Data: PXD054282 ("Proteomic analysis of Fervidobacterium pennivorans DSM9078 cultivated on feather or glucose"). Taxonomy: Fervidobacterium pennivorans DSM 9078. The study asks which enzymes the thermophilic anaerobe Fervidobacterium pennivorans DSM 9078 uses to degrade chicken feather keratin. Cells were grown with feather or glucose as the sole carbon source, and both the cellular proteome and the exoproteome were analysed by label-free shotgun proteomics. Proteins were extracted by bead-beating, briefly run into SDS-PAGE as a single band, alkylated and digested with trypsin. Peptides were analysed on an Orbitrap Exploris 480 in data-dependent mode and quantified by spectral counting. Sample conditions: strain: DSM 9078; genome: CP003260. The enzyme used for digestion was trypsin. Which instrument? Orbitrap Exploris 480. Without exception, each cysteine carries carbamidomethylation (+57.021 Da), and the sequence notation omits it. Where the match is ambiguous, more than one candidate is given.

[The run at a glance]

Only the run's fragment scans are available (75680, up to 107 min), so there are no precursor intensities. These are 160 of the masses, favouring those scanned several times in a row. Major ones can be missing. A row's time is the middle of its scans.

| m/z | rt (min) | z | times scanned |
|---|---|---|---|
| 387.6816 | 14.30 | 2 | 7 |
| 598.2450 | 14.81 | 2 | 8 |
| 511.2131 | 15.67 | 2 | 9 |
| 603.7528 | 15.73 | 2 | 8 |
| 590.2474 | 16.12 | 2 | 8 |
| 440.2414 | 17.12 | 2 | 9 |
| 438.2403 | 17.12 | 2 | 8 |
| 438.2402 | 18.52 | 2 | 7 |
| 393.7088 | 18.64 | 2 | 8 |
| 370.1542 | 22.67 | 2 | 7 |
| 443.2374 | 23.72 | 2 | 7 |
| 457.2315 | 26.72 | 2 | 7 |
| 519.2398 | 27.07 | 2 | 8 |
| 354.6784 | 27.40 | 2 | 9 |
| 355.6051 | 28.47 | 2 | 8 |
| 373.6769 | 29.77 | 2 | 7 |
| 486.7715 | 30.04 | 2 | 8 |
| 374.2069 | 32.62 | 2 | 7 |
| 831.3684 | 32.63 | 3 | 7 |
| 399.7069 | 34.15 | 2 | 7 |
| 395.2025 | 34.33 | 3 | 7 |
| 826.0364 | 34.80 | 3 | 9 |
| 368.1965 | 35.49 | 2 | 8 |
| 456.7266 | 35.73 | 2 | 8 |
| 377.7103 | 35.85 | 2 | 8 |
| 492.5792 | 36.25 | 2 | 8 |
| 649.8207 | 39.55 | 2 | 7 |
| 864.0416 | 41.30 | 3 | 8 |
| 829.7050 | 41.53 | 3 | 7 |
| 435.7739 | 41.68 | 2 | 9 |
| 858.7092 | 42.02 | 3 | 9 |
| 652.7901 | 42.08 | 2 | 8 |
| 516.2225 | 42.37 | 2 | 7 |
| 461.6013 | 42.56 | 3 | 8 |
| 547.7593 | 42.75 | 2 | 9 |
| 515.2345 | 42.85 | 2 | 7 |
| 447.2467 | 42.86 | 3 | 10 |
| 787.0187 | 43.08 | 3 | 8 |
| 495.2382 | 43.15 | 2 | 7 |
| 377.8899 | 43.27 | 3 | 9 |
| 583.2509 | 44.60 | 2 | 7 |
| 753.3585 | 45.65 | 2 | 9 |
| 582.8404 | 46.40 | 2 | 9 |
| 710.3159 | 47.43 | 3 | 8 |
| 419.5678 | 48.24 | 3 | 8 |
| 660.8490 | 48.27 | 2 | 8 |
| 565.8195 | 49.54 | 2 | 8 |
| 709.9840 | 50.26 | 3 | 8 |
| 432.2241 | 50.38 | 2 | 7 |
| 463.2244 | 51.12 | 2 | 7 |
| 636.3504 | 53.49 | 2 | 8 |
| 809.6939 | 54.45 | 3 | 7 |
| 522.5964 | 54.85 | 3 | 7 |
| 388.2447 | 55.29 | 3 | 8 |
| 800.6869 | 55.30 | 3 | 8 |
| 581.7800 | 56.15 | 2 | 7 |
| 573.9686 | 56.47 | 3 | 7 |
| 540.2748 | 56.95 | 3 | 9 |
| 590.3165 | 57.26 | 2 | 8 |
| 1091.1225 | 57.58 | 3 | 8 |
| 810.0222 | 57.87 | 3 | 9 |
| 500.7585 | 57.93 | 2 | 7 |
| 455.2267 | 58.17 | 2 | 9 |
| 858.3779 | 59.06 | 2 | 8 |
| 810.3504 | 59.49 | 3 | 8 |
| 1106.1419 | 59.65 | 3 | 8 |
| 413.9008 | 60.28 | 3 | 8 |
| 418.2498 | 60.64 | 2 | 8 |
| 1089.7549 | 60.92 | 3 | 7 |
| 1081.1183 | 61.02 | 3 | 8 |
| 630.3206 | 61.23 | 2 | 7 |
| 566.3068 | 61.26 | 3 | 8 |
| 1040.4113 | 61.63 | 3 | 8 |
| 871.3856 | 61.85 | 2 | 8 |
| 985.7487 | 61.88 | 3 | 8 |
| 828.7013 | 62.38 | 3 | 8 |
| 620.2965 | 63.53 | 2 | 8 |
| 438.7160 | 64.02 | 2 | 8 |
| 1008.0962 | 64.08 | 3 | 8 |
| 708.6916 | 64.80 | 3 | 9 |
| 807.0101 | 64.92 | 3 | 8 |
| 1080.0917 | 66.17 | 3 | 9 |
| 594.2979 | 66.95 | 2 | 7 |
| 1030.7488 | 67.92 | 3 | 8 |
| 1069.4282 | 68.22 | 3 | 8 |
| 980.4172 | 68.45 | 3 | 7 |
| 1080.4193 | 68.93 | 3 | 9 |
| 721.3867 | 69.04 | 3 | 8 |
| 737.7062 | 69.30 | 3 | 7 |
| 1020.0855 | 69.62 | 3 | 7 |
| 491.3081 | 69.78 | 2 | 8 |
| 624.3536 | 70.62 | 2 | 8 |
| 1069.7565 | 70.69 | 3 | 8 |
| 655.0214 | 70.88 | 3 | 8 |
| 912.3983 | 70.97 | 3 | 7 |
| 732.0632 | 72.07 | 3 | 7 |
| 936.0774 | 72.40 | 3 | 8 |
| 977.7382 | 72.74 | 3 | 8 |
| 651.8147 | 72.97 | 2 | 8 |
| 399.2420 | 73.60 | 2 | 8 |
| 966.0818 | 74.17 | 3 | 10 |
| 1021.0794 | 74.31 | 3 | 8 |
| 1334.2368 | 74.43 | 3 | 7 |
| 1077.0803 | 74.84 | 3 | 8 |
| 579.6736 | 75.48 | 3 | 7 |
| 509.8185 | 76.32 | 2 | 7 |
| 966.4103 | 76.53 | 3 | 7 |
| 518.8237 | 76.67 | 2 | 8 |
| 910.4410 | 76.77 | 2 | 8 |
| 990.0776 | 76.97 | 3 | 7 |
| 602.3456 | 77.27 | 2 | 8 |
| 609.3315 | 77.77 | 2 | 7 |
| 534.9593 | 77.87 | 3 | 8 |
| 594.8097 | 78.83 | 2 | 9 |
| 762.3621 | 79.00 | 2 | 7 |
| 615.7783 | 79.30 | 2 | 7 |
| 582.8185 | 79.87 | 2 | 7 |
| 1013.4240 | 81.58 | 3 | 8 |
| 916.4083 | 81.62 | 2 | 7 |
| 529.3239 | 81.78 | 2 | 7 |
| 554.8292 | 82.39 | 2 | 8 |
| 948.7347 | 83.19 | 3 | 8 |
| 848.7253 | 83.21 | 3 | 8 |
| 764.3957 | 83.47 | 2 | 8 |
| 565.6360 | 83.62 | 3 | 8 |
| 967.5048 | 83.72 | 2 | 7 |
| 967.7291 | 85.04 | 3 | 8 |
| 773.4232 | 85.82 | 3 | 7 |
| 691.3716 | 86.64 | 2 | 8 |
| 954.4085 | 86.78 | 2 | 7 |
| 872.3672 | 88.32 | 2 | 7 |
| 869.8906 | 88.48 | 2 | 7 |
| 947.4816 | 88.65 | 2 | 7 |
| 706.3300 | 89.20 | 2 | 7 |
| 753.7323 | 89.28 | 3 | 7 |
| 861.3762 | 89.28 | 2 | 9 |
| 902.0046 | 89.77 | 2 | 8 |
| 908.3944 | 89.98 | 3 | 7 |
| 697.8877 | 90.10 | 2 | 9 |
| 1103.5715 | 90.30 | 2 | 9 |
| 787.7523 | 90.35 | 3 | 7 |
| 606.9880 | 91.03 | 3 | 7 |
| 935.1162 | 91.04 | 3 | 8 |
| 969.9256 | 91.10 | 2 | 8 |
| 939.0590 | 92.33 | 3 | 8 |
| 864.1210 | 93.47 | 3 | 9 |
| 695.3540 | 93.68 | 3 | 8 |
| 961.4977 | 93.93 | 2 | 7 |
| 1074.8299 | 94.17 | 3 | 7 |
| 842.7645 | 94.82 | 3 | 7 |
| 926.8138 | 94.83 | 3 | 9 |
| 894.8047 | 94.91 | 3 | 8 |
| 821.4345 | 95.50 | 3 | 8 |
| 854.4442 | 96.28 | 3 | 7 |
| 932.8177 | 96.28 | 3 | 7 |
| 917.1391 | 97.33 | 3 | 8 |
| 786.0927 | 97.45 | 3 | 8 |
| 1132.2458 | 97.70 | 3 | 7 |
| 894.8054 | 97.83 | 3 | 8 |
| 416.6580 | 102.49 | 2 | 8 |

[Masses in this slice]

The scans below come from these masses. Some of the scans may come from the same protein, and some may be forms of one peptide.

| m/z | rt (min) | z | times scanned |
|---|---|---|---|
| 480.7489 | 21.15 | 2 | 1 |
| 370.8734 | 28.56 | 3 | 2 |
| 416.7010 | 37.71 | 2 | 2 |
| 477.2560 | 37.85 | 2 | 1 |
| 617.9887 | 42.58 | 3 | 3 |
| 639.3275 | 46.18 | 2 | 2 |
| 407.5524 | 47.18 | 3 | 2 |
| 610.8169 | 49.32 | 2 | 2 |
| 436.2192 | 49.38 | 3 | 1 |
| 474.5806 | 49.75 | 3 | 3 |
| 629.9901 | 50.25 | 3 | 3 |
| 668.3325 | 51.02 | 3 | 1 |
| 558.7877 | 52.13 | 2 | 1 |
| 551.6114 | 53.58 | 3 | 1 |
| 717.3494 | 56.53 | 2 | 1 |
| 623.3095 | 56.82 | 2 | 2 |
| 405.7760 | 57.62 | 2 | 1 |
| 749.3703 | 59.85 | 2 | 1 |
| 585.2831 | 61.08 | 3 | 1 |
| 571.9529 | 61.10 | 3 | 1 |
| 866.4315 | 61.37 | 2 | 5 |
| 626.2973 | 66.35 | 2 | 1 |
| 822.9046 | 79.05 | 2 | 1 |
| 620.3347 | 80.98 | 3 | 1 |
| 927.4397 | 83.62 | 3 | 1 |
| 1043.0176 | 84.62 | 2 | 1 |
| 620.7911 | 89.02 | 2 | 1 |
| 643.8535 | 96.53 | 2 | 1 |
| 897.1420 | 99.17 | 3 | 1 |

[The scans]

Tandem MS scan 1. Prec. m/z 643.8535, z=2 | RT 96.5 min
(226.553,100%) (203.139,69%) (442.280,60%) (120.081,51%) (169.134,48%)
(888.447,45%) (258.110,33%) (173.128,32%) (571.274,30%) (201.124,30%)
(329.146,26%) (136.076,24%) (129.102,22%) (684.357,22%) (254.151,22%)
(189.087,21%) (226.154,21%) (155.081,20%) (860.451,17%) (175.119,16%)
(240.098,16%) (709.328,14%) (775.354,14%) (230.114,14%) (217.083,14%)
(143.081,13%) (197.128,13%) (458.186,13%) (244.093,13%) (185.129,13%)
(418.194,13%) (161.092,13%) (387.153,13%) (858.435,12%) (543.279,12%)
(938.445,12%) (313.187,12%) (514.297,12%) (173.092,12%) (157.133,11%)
Fragment matches: 203.139 is y2, 185.129 is b2, 313.187 is b3, 571.274 is b5, 684.357 is b6, 888.447 is b8, 157.133 is a2, 543.279 is a5, 860.451 is a8, 254.151 is internal-GPV, 329.146 is internal-AQE, 387.153 is internal-QEE, 458.186 is internal-AQEE, 120.081 is Imm-F
Assignment: IAQEEIFGPVLA
P(correct): 99%
Competing matches: none
Source protein: L-glutamate gamma-semialdehyde dehydrogenase (Ferpe_1995, H9UEV0)

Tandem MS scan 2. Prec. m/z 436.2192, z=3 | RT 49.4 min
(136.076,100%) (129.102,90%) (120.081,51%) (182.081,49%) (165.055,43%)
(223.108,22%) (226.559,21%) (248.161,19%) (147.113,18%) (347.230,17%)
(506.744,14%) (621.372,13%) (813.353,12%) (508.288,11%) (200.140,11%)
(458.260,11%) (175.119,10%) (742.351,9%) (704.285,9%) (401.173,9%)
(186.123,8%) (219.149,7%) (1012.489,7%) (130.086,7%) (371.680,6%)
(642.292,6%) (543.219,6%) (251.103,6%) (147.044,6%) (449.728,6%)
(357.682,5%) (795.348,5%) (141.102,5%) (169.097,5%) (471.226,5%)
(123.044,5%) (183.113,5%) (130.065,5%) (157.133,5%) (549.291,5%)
Fragment matches: 182.081 is y1, 200.140 is b2, 742.351 is b6, 371.680 is b6^2, 449.728 is b8^2, 1012.489 is b9, 506.744 is b9^2, 183.113 is b2-17, 543.219 is internal-EEFH, 120.081 is Imm-F, 136.076 is Imm-Y
Assignment: AKEEFHVGNLY
P(correct): 98%
Competing matches: none
Source protein: L-glutamate gamma-semialdehyde dehydrogenase (Ferpe_1995, H9UEV0)

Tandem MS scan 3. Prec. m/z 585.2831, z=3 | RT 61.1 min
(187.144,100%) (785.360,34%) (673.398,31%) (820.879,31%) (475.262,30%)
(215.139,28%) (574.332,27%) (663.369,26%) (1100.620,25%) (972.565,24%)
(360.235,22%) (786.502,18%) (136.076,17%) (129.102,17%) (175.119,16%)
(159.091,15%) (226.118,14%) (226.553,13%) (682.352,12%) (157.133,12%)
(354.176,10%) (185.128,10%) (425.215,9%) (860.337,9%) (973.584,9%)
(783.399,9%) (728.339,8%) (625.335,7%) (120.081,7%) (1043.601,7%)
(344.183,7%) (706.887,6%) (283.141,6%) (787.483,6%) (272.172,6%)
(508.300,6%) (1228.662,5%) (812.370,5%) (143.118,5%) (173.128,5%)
Fragment matches: 175.119 is y1, 425.215 is y3, 625.335 is y5, 682.352 is y6, 783.399 is y7, 728.339 is y13^2, 785.360 is y14^2, 820.879 is y15^2, 185.128 is b2, 812.370 is y15-17^2, 157.133 is a2, 136.076 is Imm-Y
Assignment: IANSTEYGLTGSLYSR with a sodium ion in place of a proton (+21.982 Da); the site is not settled
P(correct): 90%
Competing matches: none
Source protein: L-glutamate gamma-semialdehyde dehydrogenase (Ferpe_1995, H9UEV0)

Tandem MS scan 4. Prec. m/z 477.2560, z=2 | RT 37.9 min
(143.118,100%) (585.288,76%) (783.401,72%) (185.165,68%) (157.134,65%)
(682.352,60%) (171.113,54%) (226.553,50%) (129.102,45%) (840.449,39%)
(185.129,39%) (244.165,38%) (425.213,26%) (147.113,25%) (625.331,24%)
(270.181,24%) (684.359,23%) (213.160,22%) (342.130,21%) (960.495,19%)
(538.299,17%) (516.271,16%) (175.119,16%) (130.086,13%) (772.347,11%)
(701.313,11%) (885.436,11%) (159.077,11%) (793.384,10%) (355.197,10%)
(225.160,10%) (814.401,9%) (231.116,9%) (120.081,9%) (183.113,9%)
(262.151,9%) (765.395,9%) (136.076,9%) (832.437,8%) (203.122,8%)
Against scan 3, the neutral mass is about 800.33 Da lighter. Recurring here: scan 3's y1, y3, y5, y6 and y7.
Fragment matches: 175.119 is y1, 262.151 is y2, 425.213 is y3, 538.299 is y4, 625.331 is y5, 682.352 is y6, 783.401 is y7, 171.113 is b2, 765.395 is y7-18, 143.118 is a2, 244.165 is a3, 136.076 is Imm-Y
Assignment: GLTGSLYSR
P(correct): 99%
Competing matches: none
Source protein: L-glutamate gamma-semialdehyde dehydrogenase (Ferpe_1995, H9UEV0)

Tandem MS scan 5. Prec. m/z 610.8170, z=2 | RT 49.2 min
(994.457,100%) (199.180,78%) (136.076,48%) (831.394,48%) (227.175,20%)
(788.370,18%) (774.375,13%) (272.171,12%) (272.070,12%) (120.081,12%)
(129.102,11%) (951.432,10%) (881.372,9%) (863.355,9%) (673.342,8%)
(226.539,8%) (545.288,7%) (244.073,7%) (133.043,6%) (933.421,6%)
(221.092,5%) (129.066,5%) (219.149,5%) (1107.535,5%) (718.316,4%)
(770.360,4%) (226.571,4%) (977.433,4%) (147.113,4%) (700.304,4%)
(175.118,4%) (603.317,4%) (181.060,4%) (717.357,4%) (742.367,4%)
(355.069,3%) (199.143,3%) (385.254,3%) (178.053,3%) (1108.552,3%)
Fragment matches: 603.317 is y5, 717.357 is y6, 774.375 is y7, 831.394 is y8, 994.457 is y9, 1107.535 is y10, 227.175 is b2, 977.433 is y9-17, 199.180 is a2, 221.092 is internal-YG, 136.076 is Imm-Y
Assignment: LIYGGNAREDL
P(correct): 99%
Competing matches: none
Source protein: L-glutamate gamma-semialdehyde dehydrogenase (Ferpe_1995, H9UEV0)

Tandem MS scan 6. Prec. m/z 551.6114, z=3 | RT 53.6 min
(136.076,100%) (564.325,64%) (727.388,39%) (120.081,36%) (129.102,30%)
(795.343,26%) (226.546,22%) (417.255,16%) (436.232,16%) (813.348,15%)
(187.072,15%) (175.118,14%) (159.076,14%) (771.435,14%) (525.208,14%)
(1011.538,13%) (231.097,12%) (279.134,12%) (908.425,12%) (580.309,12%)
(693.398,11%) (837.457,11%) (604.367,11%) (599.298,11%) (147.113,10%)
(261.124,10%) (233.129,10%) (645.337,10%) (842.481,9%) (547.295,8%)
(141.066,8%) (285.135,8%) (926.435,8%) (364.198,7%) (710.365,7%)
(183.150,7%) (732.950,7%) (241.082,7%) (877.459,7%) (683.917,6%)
Fragment matches: 147.113 is y1, 417.255 is y3, 564.325 is y4, 727.388 is y5, 364.198 is y5^2, 1011.538 is y8, 813.348 is b7, 926.435 is b8, 129.102 is y1-18, 547.295 is y4-17, 710.365 is y5-17, 241.082 is b2-18, 525.208 is b4-18, 795.343 is b7-18, 908.425 is b8-18, 231.097 is a2, 285.135 is internal-FH, 120.081 is Imm-F, 136.076 is Imm-Y
Assignment: EEFHVGNLYFNRK
P(correct): 99%
Competing matches: none
Source protein: L-glutamate gamma-semialdehyde dehydrogenase (Ferpe_1995, H9UEV0)

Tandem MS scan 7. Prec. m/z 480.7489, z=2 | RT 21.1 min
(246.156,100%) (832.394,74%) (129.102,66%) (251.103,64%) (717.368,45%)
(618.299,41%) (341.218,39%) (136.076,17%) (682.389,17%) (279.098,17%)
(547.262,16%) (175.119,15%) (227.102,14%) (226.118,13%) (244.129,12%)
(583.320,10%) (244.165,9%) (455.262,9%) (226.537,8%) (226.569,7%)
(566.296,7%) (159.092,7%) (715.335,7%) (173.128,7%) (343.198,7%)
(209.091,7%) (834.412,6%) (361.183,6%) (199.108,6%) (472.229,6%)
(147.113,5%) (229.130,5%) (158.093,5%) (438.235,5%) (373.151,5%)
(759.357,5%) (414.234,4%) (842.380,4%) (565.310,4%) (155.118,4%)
Fragment matches: 175.119 is y1, 246.156 is y2, 361.183 is y3, 547.262 is y4, 618.299 is y5, 717.368 is y6, 832.394 is y7, 244.129 is b2, 343.198 is b3, 414.234 is b4, 715.335 is b6, 158.093 is y1-17, 229.130 is y2-17, 226.118 is b2-18, 227.102 is b2-17, 199.108 is b4-17^2, 373.151 is internal-AWD, 159.092 is Imm-W
Assignment: KDVAWDAR
P(correct): 99%
Competing matches: none
Source protein: L-glutamate gamma-semialdehyde dehydrogenase (Ferpe_1995, H9UEV0)

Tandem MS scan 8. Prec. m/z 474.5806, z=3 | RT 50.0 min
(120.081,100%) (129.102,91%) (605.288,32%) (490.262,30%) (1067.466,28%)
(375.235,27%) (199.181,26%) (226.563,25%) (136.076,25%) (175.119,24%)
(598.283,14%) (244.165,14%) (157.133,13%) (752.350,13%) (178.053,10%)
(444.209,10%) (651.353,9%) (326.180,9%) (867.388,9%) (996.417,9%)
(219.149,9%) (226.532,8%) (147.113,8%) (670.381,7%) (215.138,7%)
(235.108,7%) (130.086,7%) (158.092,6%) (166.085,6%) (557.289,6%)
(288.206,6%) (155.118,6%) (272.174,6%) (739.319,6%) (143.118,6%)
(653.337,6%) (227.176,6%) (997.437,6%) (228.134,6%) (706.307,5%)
Fragment matches: 175.119 is y1, 288.206 is y2, 375.235 is y3, 490.262 is y4, 605.288 is y5, 752.350 is y6, 867.388 is y7, 996.417 is y8, 1067.466 is y9, 598.283 is y10^2, 227.176 is b2, 670.381 is b6, 158.092 is y1-17, 199.181 is a2, 444.209 is internal-KAED, 120.081 is Imm-F
Assignment: IIKAEDFDDSLR
P(correct): 99%
Competing matches: none
Source protein: L-glutamate gamma-semialdehyde dehydrogenase (Ferpe_1995, H9UEV0)

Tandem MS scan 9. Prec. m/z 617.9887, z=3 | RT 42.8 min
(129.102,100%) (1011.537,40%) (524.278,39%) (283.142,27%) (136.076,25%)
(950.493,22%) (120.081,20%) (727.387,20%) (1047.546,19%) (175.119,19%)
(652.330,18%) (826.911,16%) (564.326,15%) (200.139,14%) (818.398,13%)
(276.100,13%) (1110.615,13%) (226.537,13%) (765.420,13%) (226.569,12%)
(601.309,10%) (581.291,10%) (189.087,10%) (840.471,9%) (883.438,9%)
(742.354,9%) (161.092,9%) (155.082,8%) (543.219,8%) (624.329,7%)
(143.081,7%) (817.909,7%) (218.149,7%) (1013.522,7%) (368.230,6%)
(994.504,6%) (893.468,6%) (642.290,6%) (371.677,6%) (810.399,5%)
Compared with scan 6, the neutral mass is about 199.13 Da heavier. The peaks in common include that scan's y4, y5 and y8.
Fragment matches: 564.326 is y4, 727.387 is y5, 840.471 is y6, 1011.537 is y8, 1110.615 is y9, 624.329 is y10^2, 826.911 is y13^2, 200.139 is b2, 742.354 is b6, 371.677 is b6^2, 129.102 is y1-18, 994.504 is y8-17, 817.909 is y13-18^2, 818.398 is y13-17^2, 543.219 is internal-EEFH, 120.081 is Imm-F, 136.076 is Imm-Y
Assignment: AKEEFHVGNLYFNRK
P(correct): 99%
Competing matches: none
Source protein: L-glutamate gamma-semialdehyde dehydrogenase (Ferpe_1995, H9UEV0)

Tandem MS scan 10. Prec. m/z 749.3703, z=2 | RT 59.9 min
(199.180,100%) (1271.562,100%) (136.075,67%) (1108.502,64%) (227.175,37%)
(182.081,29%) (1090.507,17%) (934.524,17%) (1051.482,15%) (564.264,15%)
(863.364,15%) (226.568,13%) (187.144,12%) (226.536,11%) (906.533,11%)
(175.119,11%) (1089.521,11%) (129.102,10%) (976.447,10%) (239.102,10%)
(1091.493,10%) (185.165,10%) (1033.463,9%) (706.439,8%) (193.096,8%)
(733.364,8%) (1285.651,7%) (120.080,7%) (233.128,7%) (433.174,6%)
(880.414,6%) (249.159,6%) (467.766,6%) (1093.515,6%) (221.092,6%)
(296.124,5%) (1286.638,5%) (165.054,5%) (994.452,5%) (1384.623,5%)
Compared with scan 5, the neutral mass is about 277.11 Da heavier. The peaks in common include scan 5's b2. Shifted by that mass: that scan's y5 to 880.414 (y8 here), y6 to 994.452 (y9 here), y7 to 1051.482 (y10 here), y8 to 1108.502 (y11 here), y9 to 1271.562 (y12 here).
Fragment matches: 182.081 is y1, 239.102 is y2, 296.124 is y3, 880.414 is y8, 994.452 is y9, 1051.482 is y10, 1108.502 is y11, 1271.562 is y12, 227.175 is b2, 1089.521 is b10, 221.092 is y2-18, 976.447 is y9-18, 1033.463 is y10-18, 199.180 is a2, 136.075 is Imm-Y
Assignment: LIYGGNAREDLGGY
P(correct): 99%
Competing matches: none
Source protein: L-glutamate gamma-semialdehyde dehydrogenase (Ferpe_1995, H9UEV0)

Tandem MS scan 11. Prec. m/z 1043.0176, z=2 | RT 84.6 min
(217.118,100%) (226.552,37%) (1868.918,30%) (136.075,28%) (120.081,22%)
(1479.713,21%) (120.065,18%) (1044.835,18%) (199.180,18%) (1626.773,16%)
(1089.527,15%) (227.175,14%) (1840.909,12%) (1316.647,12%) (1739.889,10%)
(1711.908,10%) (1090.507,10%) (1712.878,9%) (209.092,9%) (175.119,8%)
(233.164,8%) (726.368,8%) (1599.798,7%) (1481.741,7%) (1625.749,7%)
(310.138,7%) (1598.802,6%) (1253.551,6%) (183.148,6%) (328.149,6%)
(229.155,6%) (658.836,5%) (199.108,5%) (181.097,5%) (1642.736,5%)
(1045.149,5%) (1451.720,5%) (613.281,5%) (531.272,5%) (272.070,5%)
Fragment matches: 120.065 is y1, 217.118 is y2, 227.175 is b2, 1089.527 is b10, 1316.647 is b13, 658.836 is b13^2, 1479.713 is b14, 1626.773 is b15, 1739.889 is b16, 1868.918 is b17, 199.108 is y2-18, 328.149 is y3-18, 199.180 is a2, 1451.720 is a14, 1598.802 is a15, 1840.909 is a17, 120.081 is Imm-F, 136.075 is Imm-Y, 1599.798 is a15 iso1
Assignment: LIYGGNAREDLGGYFIEPT
P(correct): 90%
Competing matches: none
Source protein: L-glutamate gamma-semialdehyde dehydrogenase (Ferpe_1995, H9UEV0)

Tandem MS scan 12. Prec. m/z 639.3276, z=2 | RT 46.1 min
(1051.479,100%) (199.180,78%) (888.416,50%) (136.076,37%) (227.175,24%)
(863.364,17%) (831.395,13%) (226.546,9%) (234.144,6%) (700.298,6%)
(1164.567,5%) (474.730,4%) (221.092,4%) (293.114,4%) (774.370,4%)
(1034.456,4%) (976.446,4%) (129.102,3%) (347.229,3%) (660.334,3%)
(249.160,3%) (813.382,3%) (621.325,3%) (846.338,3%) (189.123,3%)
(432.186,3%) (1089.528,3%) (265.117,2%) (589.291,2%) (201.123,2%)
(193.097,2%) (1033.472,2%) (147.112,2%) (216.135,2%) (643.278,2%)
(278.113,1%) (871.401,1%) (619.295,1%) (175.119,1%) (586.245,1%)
Against scan 5, the neutral mass is about 57.02 Da heavier. Recurring here: that scan's b2. Moved by the same mass: scan 5's y5 to 660.334 (y6 here), y6 to 774.370 (y7 here), y7 to 831.395 (y8 here), y8 to 888.416 (y9 here), y9 to 1051.479 (y10 here).
Fragment matches: 189.123 is y2, 589.291 is y5, 660.334 is y6, 774.370 is y7, 831.395 is y8, 888.416 is y9, 1051.479 is y10, 1164.567 is y11, 227.175 is b2, 1089.528 is b10, 813.382 is y8-18, 871.401 is y9-17, 1033.472 is y10-18, 1034.456 is y10-17, 199.180 is a2, 193.097 is internal-YG-28, 221.092 is internal-YG, 278.113 is internal-YGG, 136.076 is Imm-Y
Assignment: LIYGGNAREDLG
P(correct): 99%
Competing matches: none
Source protein: L-glutamate gamma-semialdehyde dehydrogenase (Ferpe_1995, H9UEV0)

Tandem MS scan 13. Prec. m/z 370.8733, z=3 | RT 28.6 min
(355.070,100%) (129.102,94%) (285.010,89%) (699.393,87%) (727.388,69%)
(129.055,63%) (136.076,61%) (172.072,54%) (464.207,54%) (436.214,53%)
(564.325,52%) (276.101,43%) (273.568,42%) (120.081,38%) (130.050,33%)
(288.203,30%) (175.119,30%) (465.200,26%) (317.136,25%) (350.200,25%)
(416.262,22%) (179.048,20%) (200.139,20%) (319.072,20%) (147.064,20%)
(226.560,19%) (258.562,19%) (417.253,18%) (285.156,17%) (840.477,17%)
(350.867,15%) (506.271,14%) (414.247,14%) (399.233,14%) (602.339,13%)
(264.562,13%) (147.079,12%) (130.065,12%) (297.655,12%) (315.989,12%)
Against scan 6, the neutral mass is about 542.21 Da lighter. Recurring here: scan 6's y3, y4 and y5.
Fragment matches: 417.253 is y3, 564.325 is y4, 727.388 is y5, 840.477 is y6, 506.271 is y8^2, 129.102 is a2, 285.156 is internal-GNL, 120.081 is Imm-F, 136.076 is Imm-Y
Assignment: VGNLYFNRK
P(correct): 99%
Competing matches: none
Source protein: L-glutamate gamma-semialdehyde dehydrogenase (Ferpe_1995, H9UEV0)

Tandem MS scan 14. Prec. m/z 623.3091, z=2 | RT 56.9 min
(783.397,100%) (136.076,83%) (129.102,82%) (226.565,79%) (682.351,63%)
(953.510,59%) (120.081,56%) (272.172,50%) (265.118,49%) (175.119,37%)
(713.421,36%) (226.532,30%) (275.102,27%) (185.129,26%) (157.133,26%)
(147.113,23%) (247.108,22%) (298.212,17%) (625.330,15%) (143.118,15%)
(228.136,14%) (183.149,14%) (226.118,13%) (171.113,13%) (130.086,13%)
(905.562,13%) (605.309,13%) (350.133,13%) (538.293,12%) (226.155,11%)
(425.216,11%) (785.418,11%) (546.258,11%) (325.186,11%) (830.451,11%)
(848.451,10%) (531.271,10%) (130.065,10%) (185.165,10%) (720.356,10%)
Compared with scan 4, the neutral mass is about 292.11 Da heavier. The peaks in common include scan 4's y1, y3, y4, y5, y6 and y7.
Fragment matches: 175.119 is y1, 425.216 is y3, 538.293 is y4, 625.330 is y5, 682.351 is y6, 783.397 is y7, 953.510 is y9, 350.133 is b3, 275.102 is b2-18, 546.258 is b5-18, 265.118 is a2, 143.118 is internal-GL-28, 171.113 is internal-GL, 136.076 is Imm-Y
Assignment: EYGLTGSLYSR
P(correct): 99%
Competing matches: none
Source protein: L-glutamate gamma-semialdehyde dehydrogenase (Ferpe_1995, H9UEV0)

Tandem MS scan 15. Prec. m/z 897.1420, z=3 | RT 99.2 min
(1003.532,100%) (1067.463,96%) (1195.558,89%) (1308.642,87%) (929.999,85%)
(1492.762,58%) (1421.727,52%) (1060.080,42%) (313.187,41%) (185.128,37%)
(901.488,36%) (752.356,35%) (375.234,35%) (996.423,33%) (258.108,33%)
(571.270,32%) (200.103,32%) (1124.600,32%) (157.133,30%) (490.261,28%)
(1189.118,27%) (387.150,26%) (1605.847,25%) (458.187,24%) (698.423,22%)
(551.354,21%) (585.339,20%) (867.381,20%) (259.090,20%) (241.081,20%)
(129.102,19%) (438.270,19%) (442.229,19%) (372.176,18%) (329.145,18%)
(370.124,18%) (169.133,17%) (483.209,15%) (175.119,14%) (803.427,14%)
Relative to scan 8, this peptide measures about 1267.68 Da heavier. The peaks in common include that scan's y1, y3, y4, y6, y7, y8 and y9.
Fragment matches: 175.119 is y1, 375.234 is y3, 490.261 is y4, 752.356 is y6, 867.381 is y7, 996.423 is y8, 1067.463 is y9, 1195.558 is y10, 1308.642 is y11, 1421.727 is y12, 1492.762 is y13, 1605.847 is y14, 803.427 is y14^2, 901.488 is y16^2, 929.999 is y17^2, 1003.532 is y18^2, 1060.080 is y19^2, 1124.600 is y20^2, 1189.118 is y21^2, 185.128 is b2, 313.187 is b3, 442.229 is b4, 571.270 is b5, 157.133 is a2, 200.103 is internal-AQ, 241.081 is internal-EE-18, 258.108 is internal-QE, 259.090 is internal-EE, 329.145 is internal-AQE, 372.176 is internal-EEI, 387.150 is internal-QEE, 458.187 is internal-AQEE
Assignment: IAQEEIFGPVLAIIKAEDFDDSLR
P(correct): 99%
Competing matches: none
Source protein: L-glutamate gamma-semialdehyde dehydrogenase (Ferpe_1995, H9UEV0)

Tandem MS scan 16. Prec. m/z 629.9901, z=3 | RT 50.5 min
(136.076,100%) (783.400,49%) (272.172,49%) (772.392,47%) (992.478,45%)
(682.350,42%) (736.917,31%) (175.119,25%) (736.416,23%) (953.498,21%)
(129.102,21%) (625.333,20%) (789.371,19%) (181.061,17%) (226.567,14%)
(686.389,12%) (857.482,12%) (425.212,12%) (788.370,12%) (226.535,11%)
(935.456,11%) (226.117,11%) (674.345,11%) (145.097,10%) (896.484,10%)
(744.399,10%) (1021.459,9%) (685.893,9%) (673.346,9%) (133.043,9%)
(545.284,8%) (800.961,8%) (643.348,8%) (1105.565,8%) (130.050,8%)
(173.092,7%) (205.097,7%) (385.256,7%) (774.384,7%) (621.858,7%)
Against scan 14, this peptide measures about 642.34 Da heavier. Recurring here: that scan's y1, y3, y5, y6, y7 and y9. Shifted by that mass: that scan's b3 to 992.478 (b9 here).
Fragment matches: 175.119 is y1, 425.212 is y3, 625.333 is y5, 682.350 is y6, 783.400 is y7, 896.484 is y8, 953.498 is y9, 643.348 is b6, 772.392 is b7, 935.456 is b8, 992.478 is b9, 1105.565 is b10, 744.399 is a7, 136.076 is Imm-Y
Assignment: RIANSTEYGLTGSLYSR
P(correct): 99%
Competing matches: none
Source protein: L-glutamate gamma-semialdehyde dehydrogenase (Ferpe_1995, H9UEV0)

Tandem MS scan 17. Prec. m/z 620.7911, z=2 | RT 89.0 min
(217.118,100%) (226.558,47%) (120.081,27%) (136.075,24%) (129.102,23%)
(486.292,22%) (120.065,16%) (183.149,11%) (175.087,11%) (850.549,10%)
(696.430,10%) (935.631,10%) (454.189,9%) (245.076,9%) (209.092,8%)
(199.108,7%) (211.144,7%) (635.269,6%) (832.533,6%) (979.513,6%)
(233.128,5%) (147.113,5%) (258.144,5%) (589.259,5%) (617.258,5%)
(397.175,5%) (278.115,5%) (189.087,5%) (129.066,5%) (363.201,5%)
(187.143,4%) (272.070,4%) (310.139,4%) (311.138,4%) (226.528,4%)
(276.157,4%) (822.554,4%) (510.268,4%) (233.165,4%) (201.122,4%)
Compared with scan 11, this peptide measures about 844.45 Da lighter. Recurring here: scan 11's y1 and y2. Shifted by that mass: scan 11's b10 to 245.076 (b2 here), b14 to 635.269 (b6 here).
Fragment matches: 120.065 is y1, 217.118 is y2, 245.076 is b2, 635.269 is b6, 199.108 is y2-18, 397.175 is b4-18, 454.189 is b5-18, 617.258 is b6-18, 278.115 is internal-GGY, 311.138 is internal-YF, 120.081 is Imm-F, 136.075 is Imm-Y
Assignment: EDLGGYFIEPT
P(correct): 75%
Competing matches: something unlisted - 25%
Source protein: L-glutamate gamma-semialdehyde dehydrogenase (Ferpe_1995, H9UEV0), if the peptide is right

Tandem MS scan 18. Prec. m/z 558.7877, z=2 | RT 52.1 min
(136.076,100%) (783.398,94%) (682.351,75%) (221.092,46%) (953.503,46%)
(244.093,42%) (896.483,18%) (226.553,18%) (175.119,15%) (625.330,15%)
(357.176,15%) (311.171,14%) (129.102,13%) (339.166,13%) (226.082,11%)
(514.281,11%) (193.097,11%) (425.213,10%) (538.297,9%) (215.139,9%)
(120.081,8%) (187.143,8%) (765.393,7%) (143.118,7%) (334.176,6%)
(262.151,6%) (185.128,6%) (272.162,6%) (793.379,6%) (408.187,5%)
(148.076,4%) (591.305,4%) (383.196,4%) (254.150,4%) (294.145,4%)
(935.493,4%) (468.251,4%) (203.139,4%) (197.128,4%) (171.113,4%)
Against scan 14, the neutral mass is about 129.04 Da lighter. Shared peaks include that scan's y1, y3, y4, y5, y6, y7 and y9. Moved by the same mass: scan 14's b3 to 221.092 (b2 here).
Fragment matches: 175.119 is y1, 262.151 is y2, 425.213 is y3, 538.297 is y4, 625.330 is y5, 682.351 is y6, 783.398 is y7, 896.483 is y8, 953.503 is y9, 221.092 is b2, 334.176 is b3, 408.187 is y3-17, 765.393 is y7-18, 383.196 is y7-18^2, 935.493 is y9-18, 468.251 is y9-18^2, 193.097 is a2, 143.118 is internal-GL-28, 171.113 is internal-GL, 187.143 is internal-LT-28, 197.128 is internal-LT-18, 215.139 is internal-LT, 254.150 is internal-GLT-18, 272.162 is internal-GLT, 136.076 is Imm-Y
Assignment: YGLTGSLYSR
P(correct): 99%
Competing matches: none
Source protein: L-glutamate gamma-semialdehyde dehydrogenase (Ferpe_1995, H9UEV0)

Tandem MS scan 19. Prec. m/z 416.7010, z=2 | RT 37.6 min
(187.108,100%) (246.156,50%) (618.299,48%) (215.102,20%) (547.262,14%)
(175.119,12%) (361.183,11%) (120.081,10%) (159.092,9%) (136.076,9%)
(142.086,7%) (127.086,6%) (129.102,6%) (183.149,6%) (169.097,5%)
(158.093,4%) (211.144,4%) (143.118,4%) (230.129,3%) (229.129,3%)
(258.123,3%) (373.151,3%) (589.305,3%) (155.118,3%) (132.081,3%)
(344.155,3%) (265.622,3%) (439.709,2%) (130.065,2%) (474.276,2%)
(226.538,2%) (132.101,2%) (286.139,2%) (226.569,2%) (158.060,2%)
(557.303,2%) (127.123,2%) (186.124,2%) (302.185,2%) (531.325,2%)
Relative to scan 7, the neutral mass is about 128.10 Da lighter. Shared peaks include that scan's y1, y2, y3, y4 and y5. Moved by the same mass: that scan's b3 to 215.102 (b2 here), b4 to 286.139 (b3 here).
Fragment matches: 175.119 is y1, 246.156 is y2, 361.183 is y3, 547.262 is y4, 618.299 is y5, 215.102 is b2, 286.139 is b3, 158.093 is y1-17, 229.129 is y2-17, 344.155 is y3-17, 265.622 is y4-17^2, 187.108 is a2, 230.129 is internal-AW-28, 258.123 is internal-AW, 373.151 is internal-AWD, 159.092 is Imm-W
Assignment: DVAWDAR
P(correct): 99%
Competing matches: none
Source protein: L-glutamate gamma-semialdehyde dehydrogenase (Ferpe_1995, H9UEV0)

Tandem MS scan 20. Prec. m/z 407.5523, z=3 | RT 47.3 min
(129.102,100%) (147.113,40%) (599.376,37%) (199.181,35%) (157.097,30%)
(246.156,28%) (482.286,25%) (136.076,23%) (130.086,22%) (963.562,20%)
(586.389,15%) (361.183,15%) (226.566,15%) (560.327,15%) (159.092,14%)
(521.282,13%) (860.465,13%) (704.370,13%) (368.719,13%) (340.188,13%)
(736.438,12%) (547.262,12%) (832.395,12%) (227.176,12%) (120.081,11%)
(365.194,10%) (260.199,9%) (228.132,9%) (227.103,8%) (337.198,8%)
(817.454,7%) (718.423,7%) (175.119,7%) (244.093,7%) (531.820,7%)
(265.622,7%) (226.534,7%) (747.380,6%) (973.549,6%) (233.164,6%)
Relative to scan 7, the neutral mass is about 260.15 Da heavier. Shared peaks include that scan's y1, y2, y3, y4 and y7.
Fragment matches: 175.119 is y1, 246.156 is y2, 361.183 is y3, 547.262 is y4, 832.395 is y7, 860.465 is b7, 265.622 is y4-17^2, 233.164 is a2, 120.081 is Imm-F, 159.092 is Imm-W
Assignment: IFKDVAWDAR
P(correct): 99%
Competing matches: none
Source protein: L-glutamate gamma-semialdehyde dehydrogenase (Ferpe_1995, H9UEV0)

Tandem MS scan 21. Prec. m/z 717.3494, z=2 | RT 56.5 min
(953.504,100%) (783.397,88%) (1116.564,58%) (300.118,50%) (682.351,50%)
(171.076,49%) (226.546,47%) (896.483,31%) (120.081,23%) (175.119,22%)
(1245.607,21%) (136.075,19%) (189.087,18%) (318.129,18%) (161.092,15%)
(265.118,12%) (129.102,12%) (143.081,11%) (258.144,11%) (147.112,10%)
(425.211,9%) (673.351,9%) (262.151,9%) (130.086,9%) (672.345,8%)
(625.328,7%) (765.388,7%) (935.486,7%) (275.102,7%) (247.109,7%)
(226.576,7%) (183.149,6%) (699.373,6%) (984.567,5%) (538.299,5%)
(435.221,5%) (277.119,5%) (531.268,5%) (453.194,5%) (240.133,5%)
Compared with scan 14, the neutral mass is about 188.08 Da heavier. Shared peaks include that scan's y1, y3, y4, y5, y6, y7 and y9.
Fragment matches: 175.119 is y1, 262.151 is y2, 425.211 is y3, 538.299 is y4, 625.328 is y5, 682.351 is y6, 783.397 is y7, 896.483 is y8, 953.504 is y9, 1116.564 is y10, 1245.607 is y11, 189.087 is b2, 318.129 is b3, 765.388 is y7-18, 935.486 is y9-18, 171.076 is b2-18, 300.118 is b3-18, 161.092 is a2, 240.133 is internal-GSL-18, 258.144 is internal-GSL, 435.221 is internal-YGLT, 136.075 is Imm-Y
Assignment: STEYGLTGSLYSR
P(correct): 99%
Competing matches: none
Source protein: L-glutamate gamma-semialdehyde dehydrogenase (Ferpe_1995, H9UEV0)

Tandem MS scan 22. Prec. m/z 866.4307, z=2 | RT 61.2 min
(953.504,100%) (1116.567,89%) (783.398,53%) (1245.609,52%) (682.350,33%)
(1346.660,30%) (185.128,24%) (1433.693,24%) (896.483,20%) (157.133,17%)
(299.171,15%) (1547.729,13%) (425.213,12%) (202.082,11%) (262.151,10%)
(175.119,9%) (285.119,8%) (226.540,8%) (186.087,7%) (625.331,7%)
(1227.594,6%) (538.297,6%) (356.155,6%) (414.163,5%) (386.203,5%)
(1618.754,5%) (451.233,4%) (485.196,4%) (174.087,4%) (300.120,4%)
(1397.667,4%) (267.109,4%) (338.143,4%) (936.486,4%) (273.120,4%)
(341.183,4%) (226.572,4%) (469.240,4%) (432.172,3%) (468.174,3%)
Relative to scan 3, the neutral mass is about 21.98 Da lighter. The peaks in common include that scan's b2, y1, y3, y5, y6 and y7.
Fragment matches: 175.119 is y1, 262.151 is y2, 425.213 is y3, 538.297 is y4, 625.331 is y5, 682.350 is y6, 783.398 is y7, 896.483 is y8, 953.504 is y9, 1116.567 is y10, 1245.609 is y11, 1346.660 is y12, 1433.693 is y13, 1547.729 is y14, 1618.754 is y15, 185.128 is b2, 299.171 is b3, 386.203 is b4, 936.486 is y9-17, 1227.594 is y11-18, 469.240 is b5-18, 157.133 is a2, 174.087 is internal-NS-28, 186.087 is internal-AN, 202.082 is internal-NS, 273.120 is internal-ANS, 432.172 is internal-NSTE
Assignment: IANSTEYGLTGSLYSR
P(correct): 99%
Competing matches: none
Source protein: L-glutamate gamma-semialdehyde dehydrogenase (Ferpe_1995, H9UEV0)

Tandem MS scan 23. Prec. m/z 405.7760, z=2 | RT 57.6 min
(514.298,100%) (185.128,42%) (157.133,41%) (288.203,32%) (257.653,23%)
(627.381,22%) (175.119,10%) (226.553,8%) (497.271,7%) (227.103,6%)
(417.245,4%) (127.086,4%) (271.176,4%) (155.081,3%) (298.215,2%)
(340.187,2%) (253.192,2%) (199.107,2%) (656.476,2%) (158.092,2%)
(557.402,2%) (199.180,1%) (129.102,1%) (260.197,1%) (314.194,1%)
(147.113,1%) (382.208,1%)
Fragment matches: 147.113 is y1, 260.197 is y2, 557.402 is y5, 656.476 is y6, 155.081 is b2, 129.102 is y1-18, 127.086 is a2
Assignment: GPVLAIIK
P(correct): 65%
Competing matches: something unlisted - 35%
Source protein: L-glutamate gamma-semialdehyde dehydrogenase (Ferpe_1995, H9UEV0), if the peptide is right

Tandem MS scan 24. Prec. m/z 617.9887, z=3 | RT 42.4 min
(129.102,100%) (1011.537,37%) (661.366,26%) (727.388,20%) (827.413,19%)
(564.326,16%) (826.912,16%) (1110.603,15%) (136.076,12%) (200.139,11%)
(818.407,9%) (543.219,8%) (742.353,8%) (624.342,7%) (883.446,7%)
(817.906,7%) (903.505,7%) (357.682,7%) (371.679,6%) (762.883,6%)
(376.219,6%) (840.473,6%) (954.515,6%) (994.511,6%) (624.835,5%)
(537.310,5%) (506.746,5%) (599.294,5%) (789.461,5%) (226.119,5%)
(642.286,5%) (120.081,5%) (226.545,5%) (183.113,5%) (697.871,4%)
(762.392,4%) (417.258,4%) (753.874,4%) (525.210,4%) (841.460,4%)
Same precursor as scan 9 and at about the same time. Recurring here: that scan's b6^2, y4, y5, y6, y8, y9, y10^2 and y13^2.
Fragment matches: 417.258 is y3, 564.326 is y4, 727.388 is y5, 840.473 is y6, 954.515 is y7, 1011.537 is y8, 1110.603 is y9, 624.342 is y10^2, 697.871 is y11^2, 762.392 is y12^2, 826.912 is y13^2, 200.139 is b2, 742.353 is b6, 371.679 is b6^2, 506.746 is b9^2, 129.102 is y1-18, 994.511 is y8-17, 753.874 is y12-17^2, 817.906 is y13-18^2, 818.407 is y13-17^2, 183.113 is b2-17, 543.219 is internal-EEFH, 120.081 is Imm-F, 136.076 is Imm-Y, 827.413 is y13^2 iso1
Assignment: AKEEFHVGNLYFNRK
P(correct): 99%
Competing matches: none
Source protein: L-glutamate gamma-semialdehyde dehydrogenase (Ferpe_1995, H9UEV0)

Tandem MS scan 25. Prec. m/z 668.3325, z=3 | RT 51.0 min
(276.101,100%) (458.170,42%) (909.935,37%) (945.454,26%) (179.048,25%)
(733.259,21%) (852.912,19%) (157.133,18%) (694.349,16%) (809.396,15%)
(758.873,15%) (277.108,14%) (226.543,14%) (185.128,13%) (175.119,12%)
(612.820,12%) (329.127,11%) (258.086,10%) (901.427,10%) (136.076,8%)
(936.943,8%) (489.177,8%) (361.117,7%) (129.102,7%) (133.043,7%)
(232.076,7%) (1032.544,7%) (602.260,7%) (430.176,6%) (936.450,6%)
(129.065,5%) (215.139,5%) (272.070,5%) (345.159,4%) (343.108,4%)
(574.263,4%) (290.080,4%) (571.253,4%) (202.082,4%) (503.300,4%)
Compared with scan 3, the neutral mass is about 249.15 Da heavier. Recurring here: that scan's b2 and y1. Moved by the same mass, divided by the ion's charge: scan 3's y13^2 to 852.912 (y15^2 here), y14^2 to 909.935 (y16^2 here), y15^2 to 945.454 (y17^2 here).
Fragment matches: 175.119 is y1, 612.820 is y11^2, 694.349 is y12^2, 758.873 is y13^2, 809.396 is y14^2, 852.912 is y15^2, 909.935 is y16^2, 945.454 is y17^2, 185.128 is b2, 936.450 is y8-17, 901.427 is y16-17^2, 936.943 is y17-17^2, 157.133 is a2, 136.076 is Imm-Y
Assignment: IANSTEYGLTGSLYSRDR
P(correct): 90%
Competing matches: none
Source protein: L-glutamate gamma-semialdehyde dehydrogenase (Ferpe_1995, H9UEV0)

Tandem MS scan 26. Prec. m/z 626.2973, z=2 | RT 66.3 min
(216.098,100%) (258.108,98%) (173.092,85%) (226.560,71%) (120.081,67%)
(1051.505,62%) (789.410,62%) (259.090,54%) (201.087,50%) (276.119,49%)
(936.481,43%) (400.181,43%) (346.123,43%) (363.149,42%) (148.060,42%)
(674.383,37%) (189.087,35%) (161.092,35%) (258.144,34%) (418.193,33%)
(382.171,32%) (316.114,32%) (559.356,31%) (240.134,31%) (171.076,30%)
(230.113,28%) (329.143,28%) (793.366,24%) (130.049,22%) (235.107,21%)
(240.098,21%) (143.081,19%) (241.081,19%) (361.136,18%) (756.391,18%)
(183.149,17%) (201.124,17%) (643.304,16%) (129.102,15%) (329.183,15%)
Fragment matches: 559.356 is y5, 674.383 is y6, 789.410 is y7, 936.481 is y8, 1051.505 is y9, 201.087 is b2, 316.114 is b3, 329.183 is y6-17^2, 173.092 is a2, 120.081 is Imm-F
Assignment: AEDFDDSLRIA
P(correct): 99%
Competing matches: none
Source protein: L-glutamate gamma-semialdehyde dehydrogenase (Ferpe_1995, H9UEV0)

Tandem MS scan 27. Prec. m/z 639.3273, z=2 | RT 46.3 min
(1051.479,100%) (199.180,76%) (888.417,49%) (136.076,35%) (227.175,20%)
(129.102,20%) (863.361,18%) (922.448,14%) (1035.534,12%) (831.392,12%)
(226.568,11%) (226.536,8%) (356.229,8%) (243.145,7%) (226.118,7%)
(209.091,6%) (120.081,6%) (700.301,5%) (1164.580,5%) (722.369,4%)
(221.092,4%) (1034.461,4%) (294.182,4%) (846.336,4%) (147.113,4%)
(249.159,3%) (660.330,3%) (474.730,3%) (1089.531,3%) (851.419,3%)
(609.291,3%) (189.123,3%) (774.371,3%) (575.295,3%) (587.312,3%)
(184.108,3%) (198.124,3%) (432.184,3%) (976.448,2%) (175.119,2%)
The same precursor as scan 12 and at about the same time. Shared peaks include that scan's b2, b10, y2, y6, y7, y8, y9 and y10.
Fragment matches: 189.123 is y2, 660.330 is y6, 774.371 is y7, 831.392 is y8, 888.417 is y9, 1051.479 is y10, 227.175 is b2, 1089.531 is b10, 1034.461 is y10-17, 199.180 is a2, 221.092 is internal-YG, 136.076 is Imm-Y
Assignment: LIYGGNAREDLG
P(correct): 99%
Competing matches: none
Source protein: L-glutamate gamma-semialdehyde dehydrogenase (Ferpe_1995, H9UEV0)

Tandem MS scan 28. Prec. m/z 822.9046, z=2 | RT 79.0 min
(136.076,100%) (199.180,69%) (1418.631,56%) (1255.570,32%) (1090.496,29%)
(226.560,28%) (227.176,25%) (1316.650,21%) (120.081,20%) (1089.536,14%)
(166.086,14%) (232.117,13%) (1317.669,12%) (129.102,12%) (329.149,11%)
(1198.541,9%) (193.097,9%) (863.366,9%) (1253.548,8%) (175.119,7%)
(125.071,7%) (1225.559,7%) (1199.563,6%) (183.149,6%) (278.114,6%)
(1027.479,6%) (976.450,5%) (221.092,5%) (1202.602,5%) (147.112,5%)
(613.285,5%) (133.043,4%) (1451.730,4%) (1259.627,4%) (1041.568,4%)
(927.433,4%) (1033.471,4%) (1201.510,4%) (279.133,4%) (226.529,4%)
Compared with scan 10, this peptide measures about 147.07 Da heavier. Shared peaks include that scan's b2 and b10. Shifted by that mass: that scan's y1 to 329.149 (y2 here), y8 to 1027.479 (y9 here), y10 to 1198.541 (y11 here), y11 to 1255.570 (y12 here), y12 to 1418.631 (y13 here).
Fragment matches: 166.086 is y1, 329.149 is y2, 1027.479 is y9, 1198.541 is y11, 1255.570 is y12, 1418.631 is y13, 227.176 is b2, 1089.536 is b10, 1202.602 is b11, 1259.627 is b12, 1316.650 is b13, 199.180 is a2, 193.097 is internal-YG-28, 221.092 is internal-YG, 278.114 is internal-YGG, 120.081 is Imm-F, 136.076 is Imm-Y
Assignment: LIYGGNAREDLGGYF
P(correct): 99%
Competing matches: none
Source protein: L-glutamate gamma-semialdehyde dehydrogenase (Ferpe_1995, H9UEV0)

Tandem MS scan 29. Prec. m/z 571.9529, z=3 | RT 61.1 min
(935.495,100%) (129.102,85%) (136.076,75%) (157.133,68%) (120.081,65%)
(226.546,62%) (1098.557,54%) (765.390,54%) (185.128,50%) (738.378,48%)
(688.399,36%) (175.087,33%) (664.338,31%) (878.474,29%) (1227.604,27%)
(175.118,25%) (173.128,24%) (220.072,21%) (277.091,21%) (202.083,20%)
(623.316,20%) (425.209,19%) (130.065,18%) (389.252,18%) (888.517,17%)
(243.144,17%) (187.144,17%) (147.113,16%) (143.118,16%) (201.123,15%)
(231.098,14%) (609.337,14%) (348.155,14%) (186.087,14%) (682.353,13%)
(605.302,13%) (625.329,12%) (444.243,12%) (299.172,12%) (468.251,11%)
Fragment matches: none made
Assignment: unassigned

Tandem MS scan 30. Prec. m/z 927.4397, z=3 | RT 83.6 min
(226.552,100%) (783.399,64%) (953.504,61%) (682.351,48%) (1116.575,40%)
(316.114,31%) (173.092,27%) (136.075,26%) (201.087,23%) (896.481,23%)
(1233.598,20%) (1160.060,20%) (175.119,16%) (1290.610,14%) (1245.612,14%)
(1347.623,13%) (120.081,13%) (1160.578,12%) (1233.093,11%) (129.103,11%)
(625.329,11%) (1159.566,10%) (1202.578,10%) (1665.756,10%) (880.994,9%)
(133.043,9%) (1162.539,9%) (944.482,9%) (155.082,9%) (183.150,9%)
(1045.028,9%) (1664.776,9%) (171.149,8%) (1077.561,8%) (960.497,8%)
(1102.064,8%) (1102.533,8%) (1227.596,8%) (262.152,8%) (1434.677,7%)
Compared with scan 16, the neutral mass is about 892.35 Da heavier. Shared peaks include that scan's y1, y5, y6, y7, y8 and y9.
Fragment matches: 175.119 is y1, 262.152 is y2, 625.329 is y5, 682.351 is y6, 783.399 is y7, 896.481 is y8, 953.504 is y9, 1116.575 is y10, 1245.612 is y11, 944.482 is y17^2, 1102.064 is y20^2, 1159.566 is y21^2, 1233.093 is y22^2, 1290.610 is y23^2, 201.087 is b2, 316.114 is b3, 1162.539 is b10, 1347.623 is b12, 1227.596 is y11-18, 173.092 is a2, 120.081 is Imm-F, 136.075 is Imm-Y, 1160.060 is y21^2 iso1, 1233.598 is y22^2 iso1
Assignment: AEDFDDSLRIANSTEYGLTGSLYSR
P(correct): 99%
Competing matches: none
Source protein: L-glutamate gamma-semialdehyde dehydrogenase (Ferpe_1995, H9UEV0)

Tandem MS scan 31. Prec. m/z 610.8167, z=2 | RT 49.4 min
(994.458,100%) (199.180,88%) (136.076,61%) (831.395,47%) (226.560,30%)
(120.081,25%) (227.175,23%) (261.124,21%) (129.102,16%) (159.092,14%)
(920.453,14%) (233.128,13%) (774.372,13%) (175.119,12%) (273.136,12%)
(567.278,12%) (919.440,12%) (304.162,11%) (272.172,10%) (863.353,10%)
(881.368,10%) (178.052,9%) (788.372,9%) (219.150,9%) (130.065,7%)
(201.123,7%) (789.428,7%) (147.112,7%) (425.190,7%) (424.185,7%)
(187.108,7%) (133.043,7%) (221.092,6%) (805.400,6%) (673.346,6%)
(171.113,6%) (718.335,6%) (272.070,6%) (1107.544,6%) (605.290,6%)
The same precursor as scan 5 and at about the same time. Shared peaks include scan 5's b2, y7, y8, y9 and y10.
Fragment matches: 774.372 is y7, 831.395 is y8, 994.458 is y9, 1107.544 is y10, 227.175 is b2, 199.180 is a2, 221.092 is internal-YG, 136.076 is Imm-Y
Assignment: LIYGGNAREDL
P(correct): 85%
Competing matches: something unlisted - 15%
Source protein: L-glutamate gamma-semialdehyde dehydrogenase (Ferpe_1995, H9UEV0)

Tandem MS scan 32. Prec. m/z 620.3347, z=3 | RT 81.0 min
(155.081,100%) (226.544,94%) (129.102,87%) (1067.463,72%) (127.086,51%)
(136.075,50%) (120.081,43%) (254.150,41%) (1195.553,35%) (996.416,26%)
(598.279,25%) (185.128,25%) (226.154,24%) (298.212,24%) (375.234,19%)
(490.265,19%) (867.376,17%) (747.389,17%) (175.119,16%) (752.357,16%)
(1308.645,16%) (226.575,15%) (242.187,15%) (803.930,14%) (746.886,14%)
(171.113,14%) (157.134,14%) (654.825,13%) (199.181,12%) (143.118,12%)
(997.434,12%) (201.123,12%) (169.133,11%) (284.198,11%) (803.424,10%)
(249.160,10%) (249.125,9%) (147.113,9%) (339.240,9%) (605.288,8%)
Compared with scan 8, this peptide measures about 437.26 Da heavier. Recurring here: scan 8's y3, y4, y5, y6, y7, y8, y9 and y10^2.
Fragment matches: 175.119 is y1, 375.234 is y3, 490.265 is y4, 605.288 is y5, 752.357 is y6, 867.376 is y7, 996.416 is y8, 1067.463 is y9, 1195.553 is y10, 598.279 is y10^2, 1308.645 is y11, 654.825 is y11^2, 746.886 is y13^2, 803.424 is y14^2, 155.081 is b2, 254.150 is b3, 127.086 is a2, 226.154 is a3, 157.134 is internal-LA-28, 185.128 is internal-LA, 201.123 is internal-SL, 242.187 is internal-IK, 284.198 is internal-VLA, 298.212 is internal-LAI, 120.081 is Imm-F, 747.389 is y13^2 iso1, 803.930 is y14^2 iso1
Assignment: GPVLAIIKAEDFDDSLR
P(correct): 99%
Competing matches: none
Source protein: L-glutamate gamma-semialdehyde dehydrogenase (Ferpe_1995, H9UEV0)

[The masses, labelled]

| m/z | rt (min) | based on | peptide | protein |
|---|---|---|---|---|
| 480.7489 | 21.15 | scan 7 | KDVAWDAR | L-glutamate gamma-semialdehyde dehydrogenase (H9UEV0) |
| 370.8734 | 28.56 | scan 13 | VGNLYFNRK | L-glutamate gamma-semialdehyde dehydrogenase (H9UEV0) |
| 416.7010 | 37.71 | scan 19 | DVAWDAR | L-glutamate gamma-semialdehyde dehydrogenase (H9UEV0) |
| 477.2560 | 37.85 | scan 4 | GLTGSLYSR | L-glutamate gamma-semialdehyde dehydrogenase (H9UEV0) |
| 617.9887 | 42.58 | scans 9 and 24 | AKEEFHVGNLYFNRK | L-glutamate gamma-semialdehyde dehydrogenase (H9UEV0) |
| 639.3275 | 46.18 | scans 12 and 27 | LIYGGNAREDLG | L-glutamate gamma-semialdehyde dehydrogenase (H9UEV0) |
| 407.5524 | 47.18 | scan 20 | IFKDVAWDAR | L-glutamate gamma-semialdehyde dehydrogenase (H9UEV0) |
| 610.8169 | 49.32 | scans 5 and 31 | LIYGGNAREDL | L-glutamate gamma-semialdehyde dehydrogenase (H9UEV0) |
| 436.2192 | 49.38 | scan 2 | AKEEFHVGNLY | L-glutamate gamma-semialdehyde dehydrogenase (H9UEV0) |
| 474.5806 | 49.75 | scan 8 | IIKAEDFDDSLR | L-glutamate gamma-semialdehyde dehydrogenase (H9UEV0) |
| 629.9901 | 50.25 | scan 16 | RIANSTEYGLTGSLYSR | L-glutamate gamma-semialdehyde dehydrogenase (H9UEV0) |
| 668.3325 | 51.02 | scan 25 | IANSTEYGLTGSLYSRDR | L-glutamate gamma-semialdehyde dehydrogenase (H9UEV0) |
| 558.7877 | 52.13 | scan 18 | YGLTGSLYSR | L-glutamate gamma-semialdehyde dehydrogenase (H9UEV0) |
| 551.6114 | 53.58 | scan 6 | EEFHVGNLYFNRK | L-glutamate gamma-semialdehyde dehydrogenase (H9UEV0) |
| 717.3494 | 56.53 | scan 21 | STEYGLTGSLYSR | L-glutamate gamma-semialdehyde dehydrogenase (H9UEV0) |
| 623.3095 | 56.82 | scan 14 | EYGLTGSLYSR | L-glutamate gamma-semialdehyde dehydrogenase (H9UEV0) |
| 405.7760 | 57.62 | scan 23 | GPVLAIIK (uncertain) | L-glutamate gamma-semialdehyde dehydrogenase (H9UEV0), if the peptide is right |
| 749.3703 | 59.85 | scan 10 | LIYGGNAREDLGGY | L-glutamate gamma-semialdehyde dehydrogenase (H9UEV0) |
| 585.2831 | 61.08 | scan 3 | IANSTEYGLTGSLYSR with a sodium ion in place of a proton (+21.982 Da); the site is not settled | L-glutamate gamma-semialdehyde dehydrogenase (H9UEV0) |
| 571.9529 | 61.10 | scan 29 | unknown | - |
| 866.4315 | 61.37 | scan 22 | IANSTEYGLTGSLYSR | L-glutamate gamma-semialdehyde dehydrogenase (H9UEV0) |
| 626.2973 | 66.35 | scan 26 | AEDFDDSLRIA | L-glutamate gamma-semialdehyde dehydrogenase (H9UEV0) |
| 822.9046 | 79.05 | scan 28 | LIYGGNAREDLGGYF | L-glutamate gamma-semialdehyde dehydrogenase (H9UEV0) |
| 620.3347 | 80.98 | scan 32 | GPVLAIIKAEDFDDSLR | L-glutamate gamma-semialdehyde dehydrogenase (H9UEV0) |
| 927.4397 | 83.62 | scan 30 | AEDFDDSLRIANSTEYGLTGSLYSR | L-glutamate gamma-semialdehyde dehydrogenase (H9UEV0) |
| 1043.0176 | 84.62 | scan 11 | LIYGGNAREDLGGYFIEPT | L-glutamate gamma-semialdehyde dehydrogenase (H9UEV0) |
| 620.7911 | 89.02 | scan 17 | EDLGGYFIEPT (uncertain) | L-glutamate gamma-semialdehyde dehydrogenase (H9UEV0), if the peptide is right |
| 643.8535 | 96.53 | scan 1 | IAQEEIFGPVLA | L-glutamate gamma-semialdehyde dehydrogenase (H9UEV0) |
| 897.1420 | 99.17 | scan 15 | IAQEEIFGPVLAIIKAEDFDDSLR | L-glutamate gamma-semialdehyde dehydrogenase (H9UEV0) |

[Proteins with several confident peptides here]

- Scans 1, 2, 3, 4, 5, 6, 7, 8, 9, 10, 11, 12, 13, 14, 15, 16, 18, 19, 20, 21, 22, 24, 25, 26, 27, 28, 30, 31 and 32: 25 peptides of L-glutamate gamma-semialdehyde dehydrogenase (Ferpe_1995, H9UEV0). These scans cover residues 392-462 and 468-482 of its 524 residues. Scans 17 and 23 may belong here too.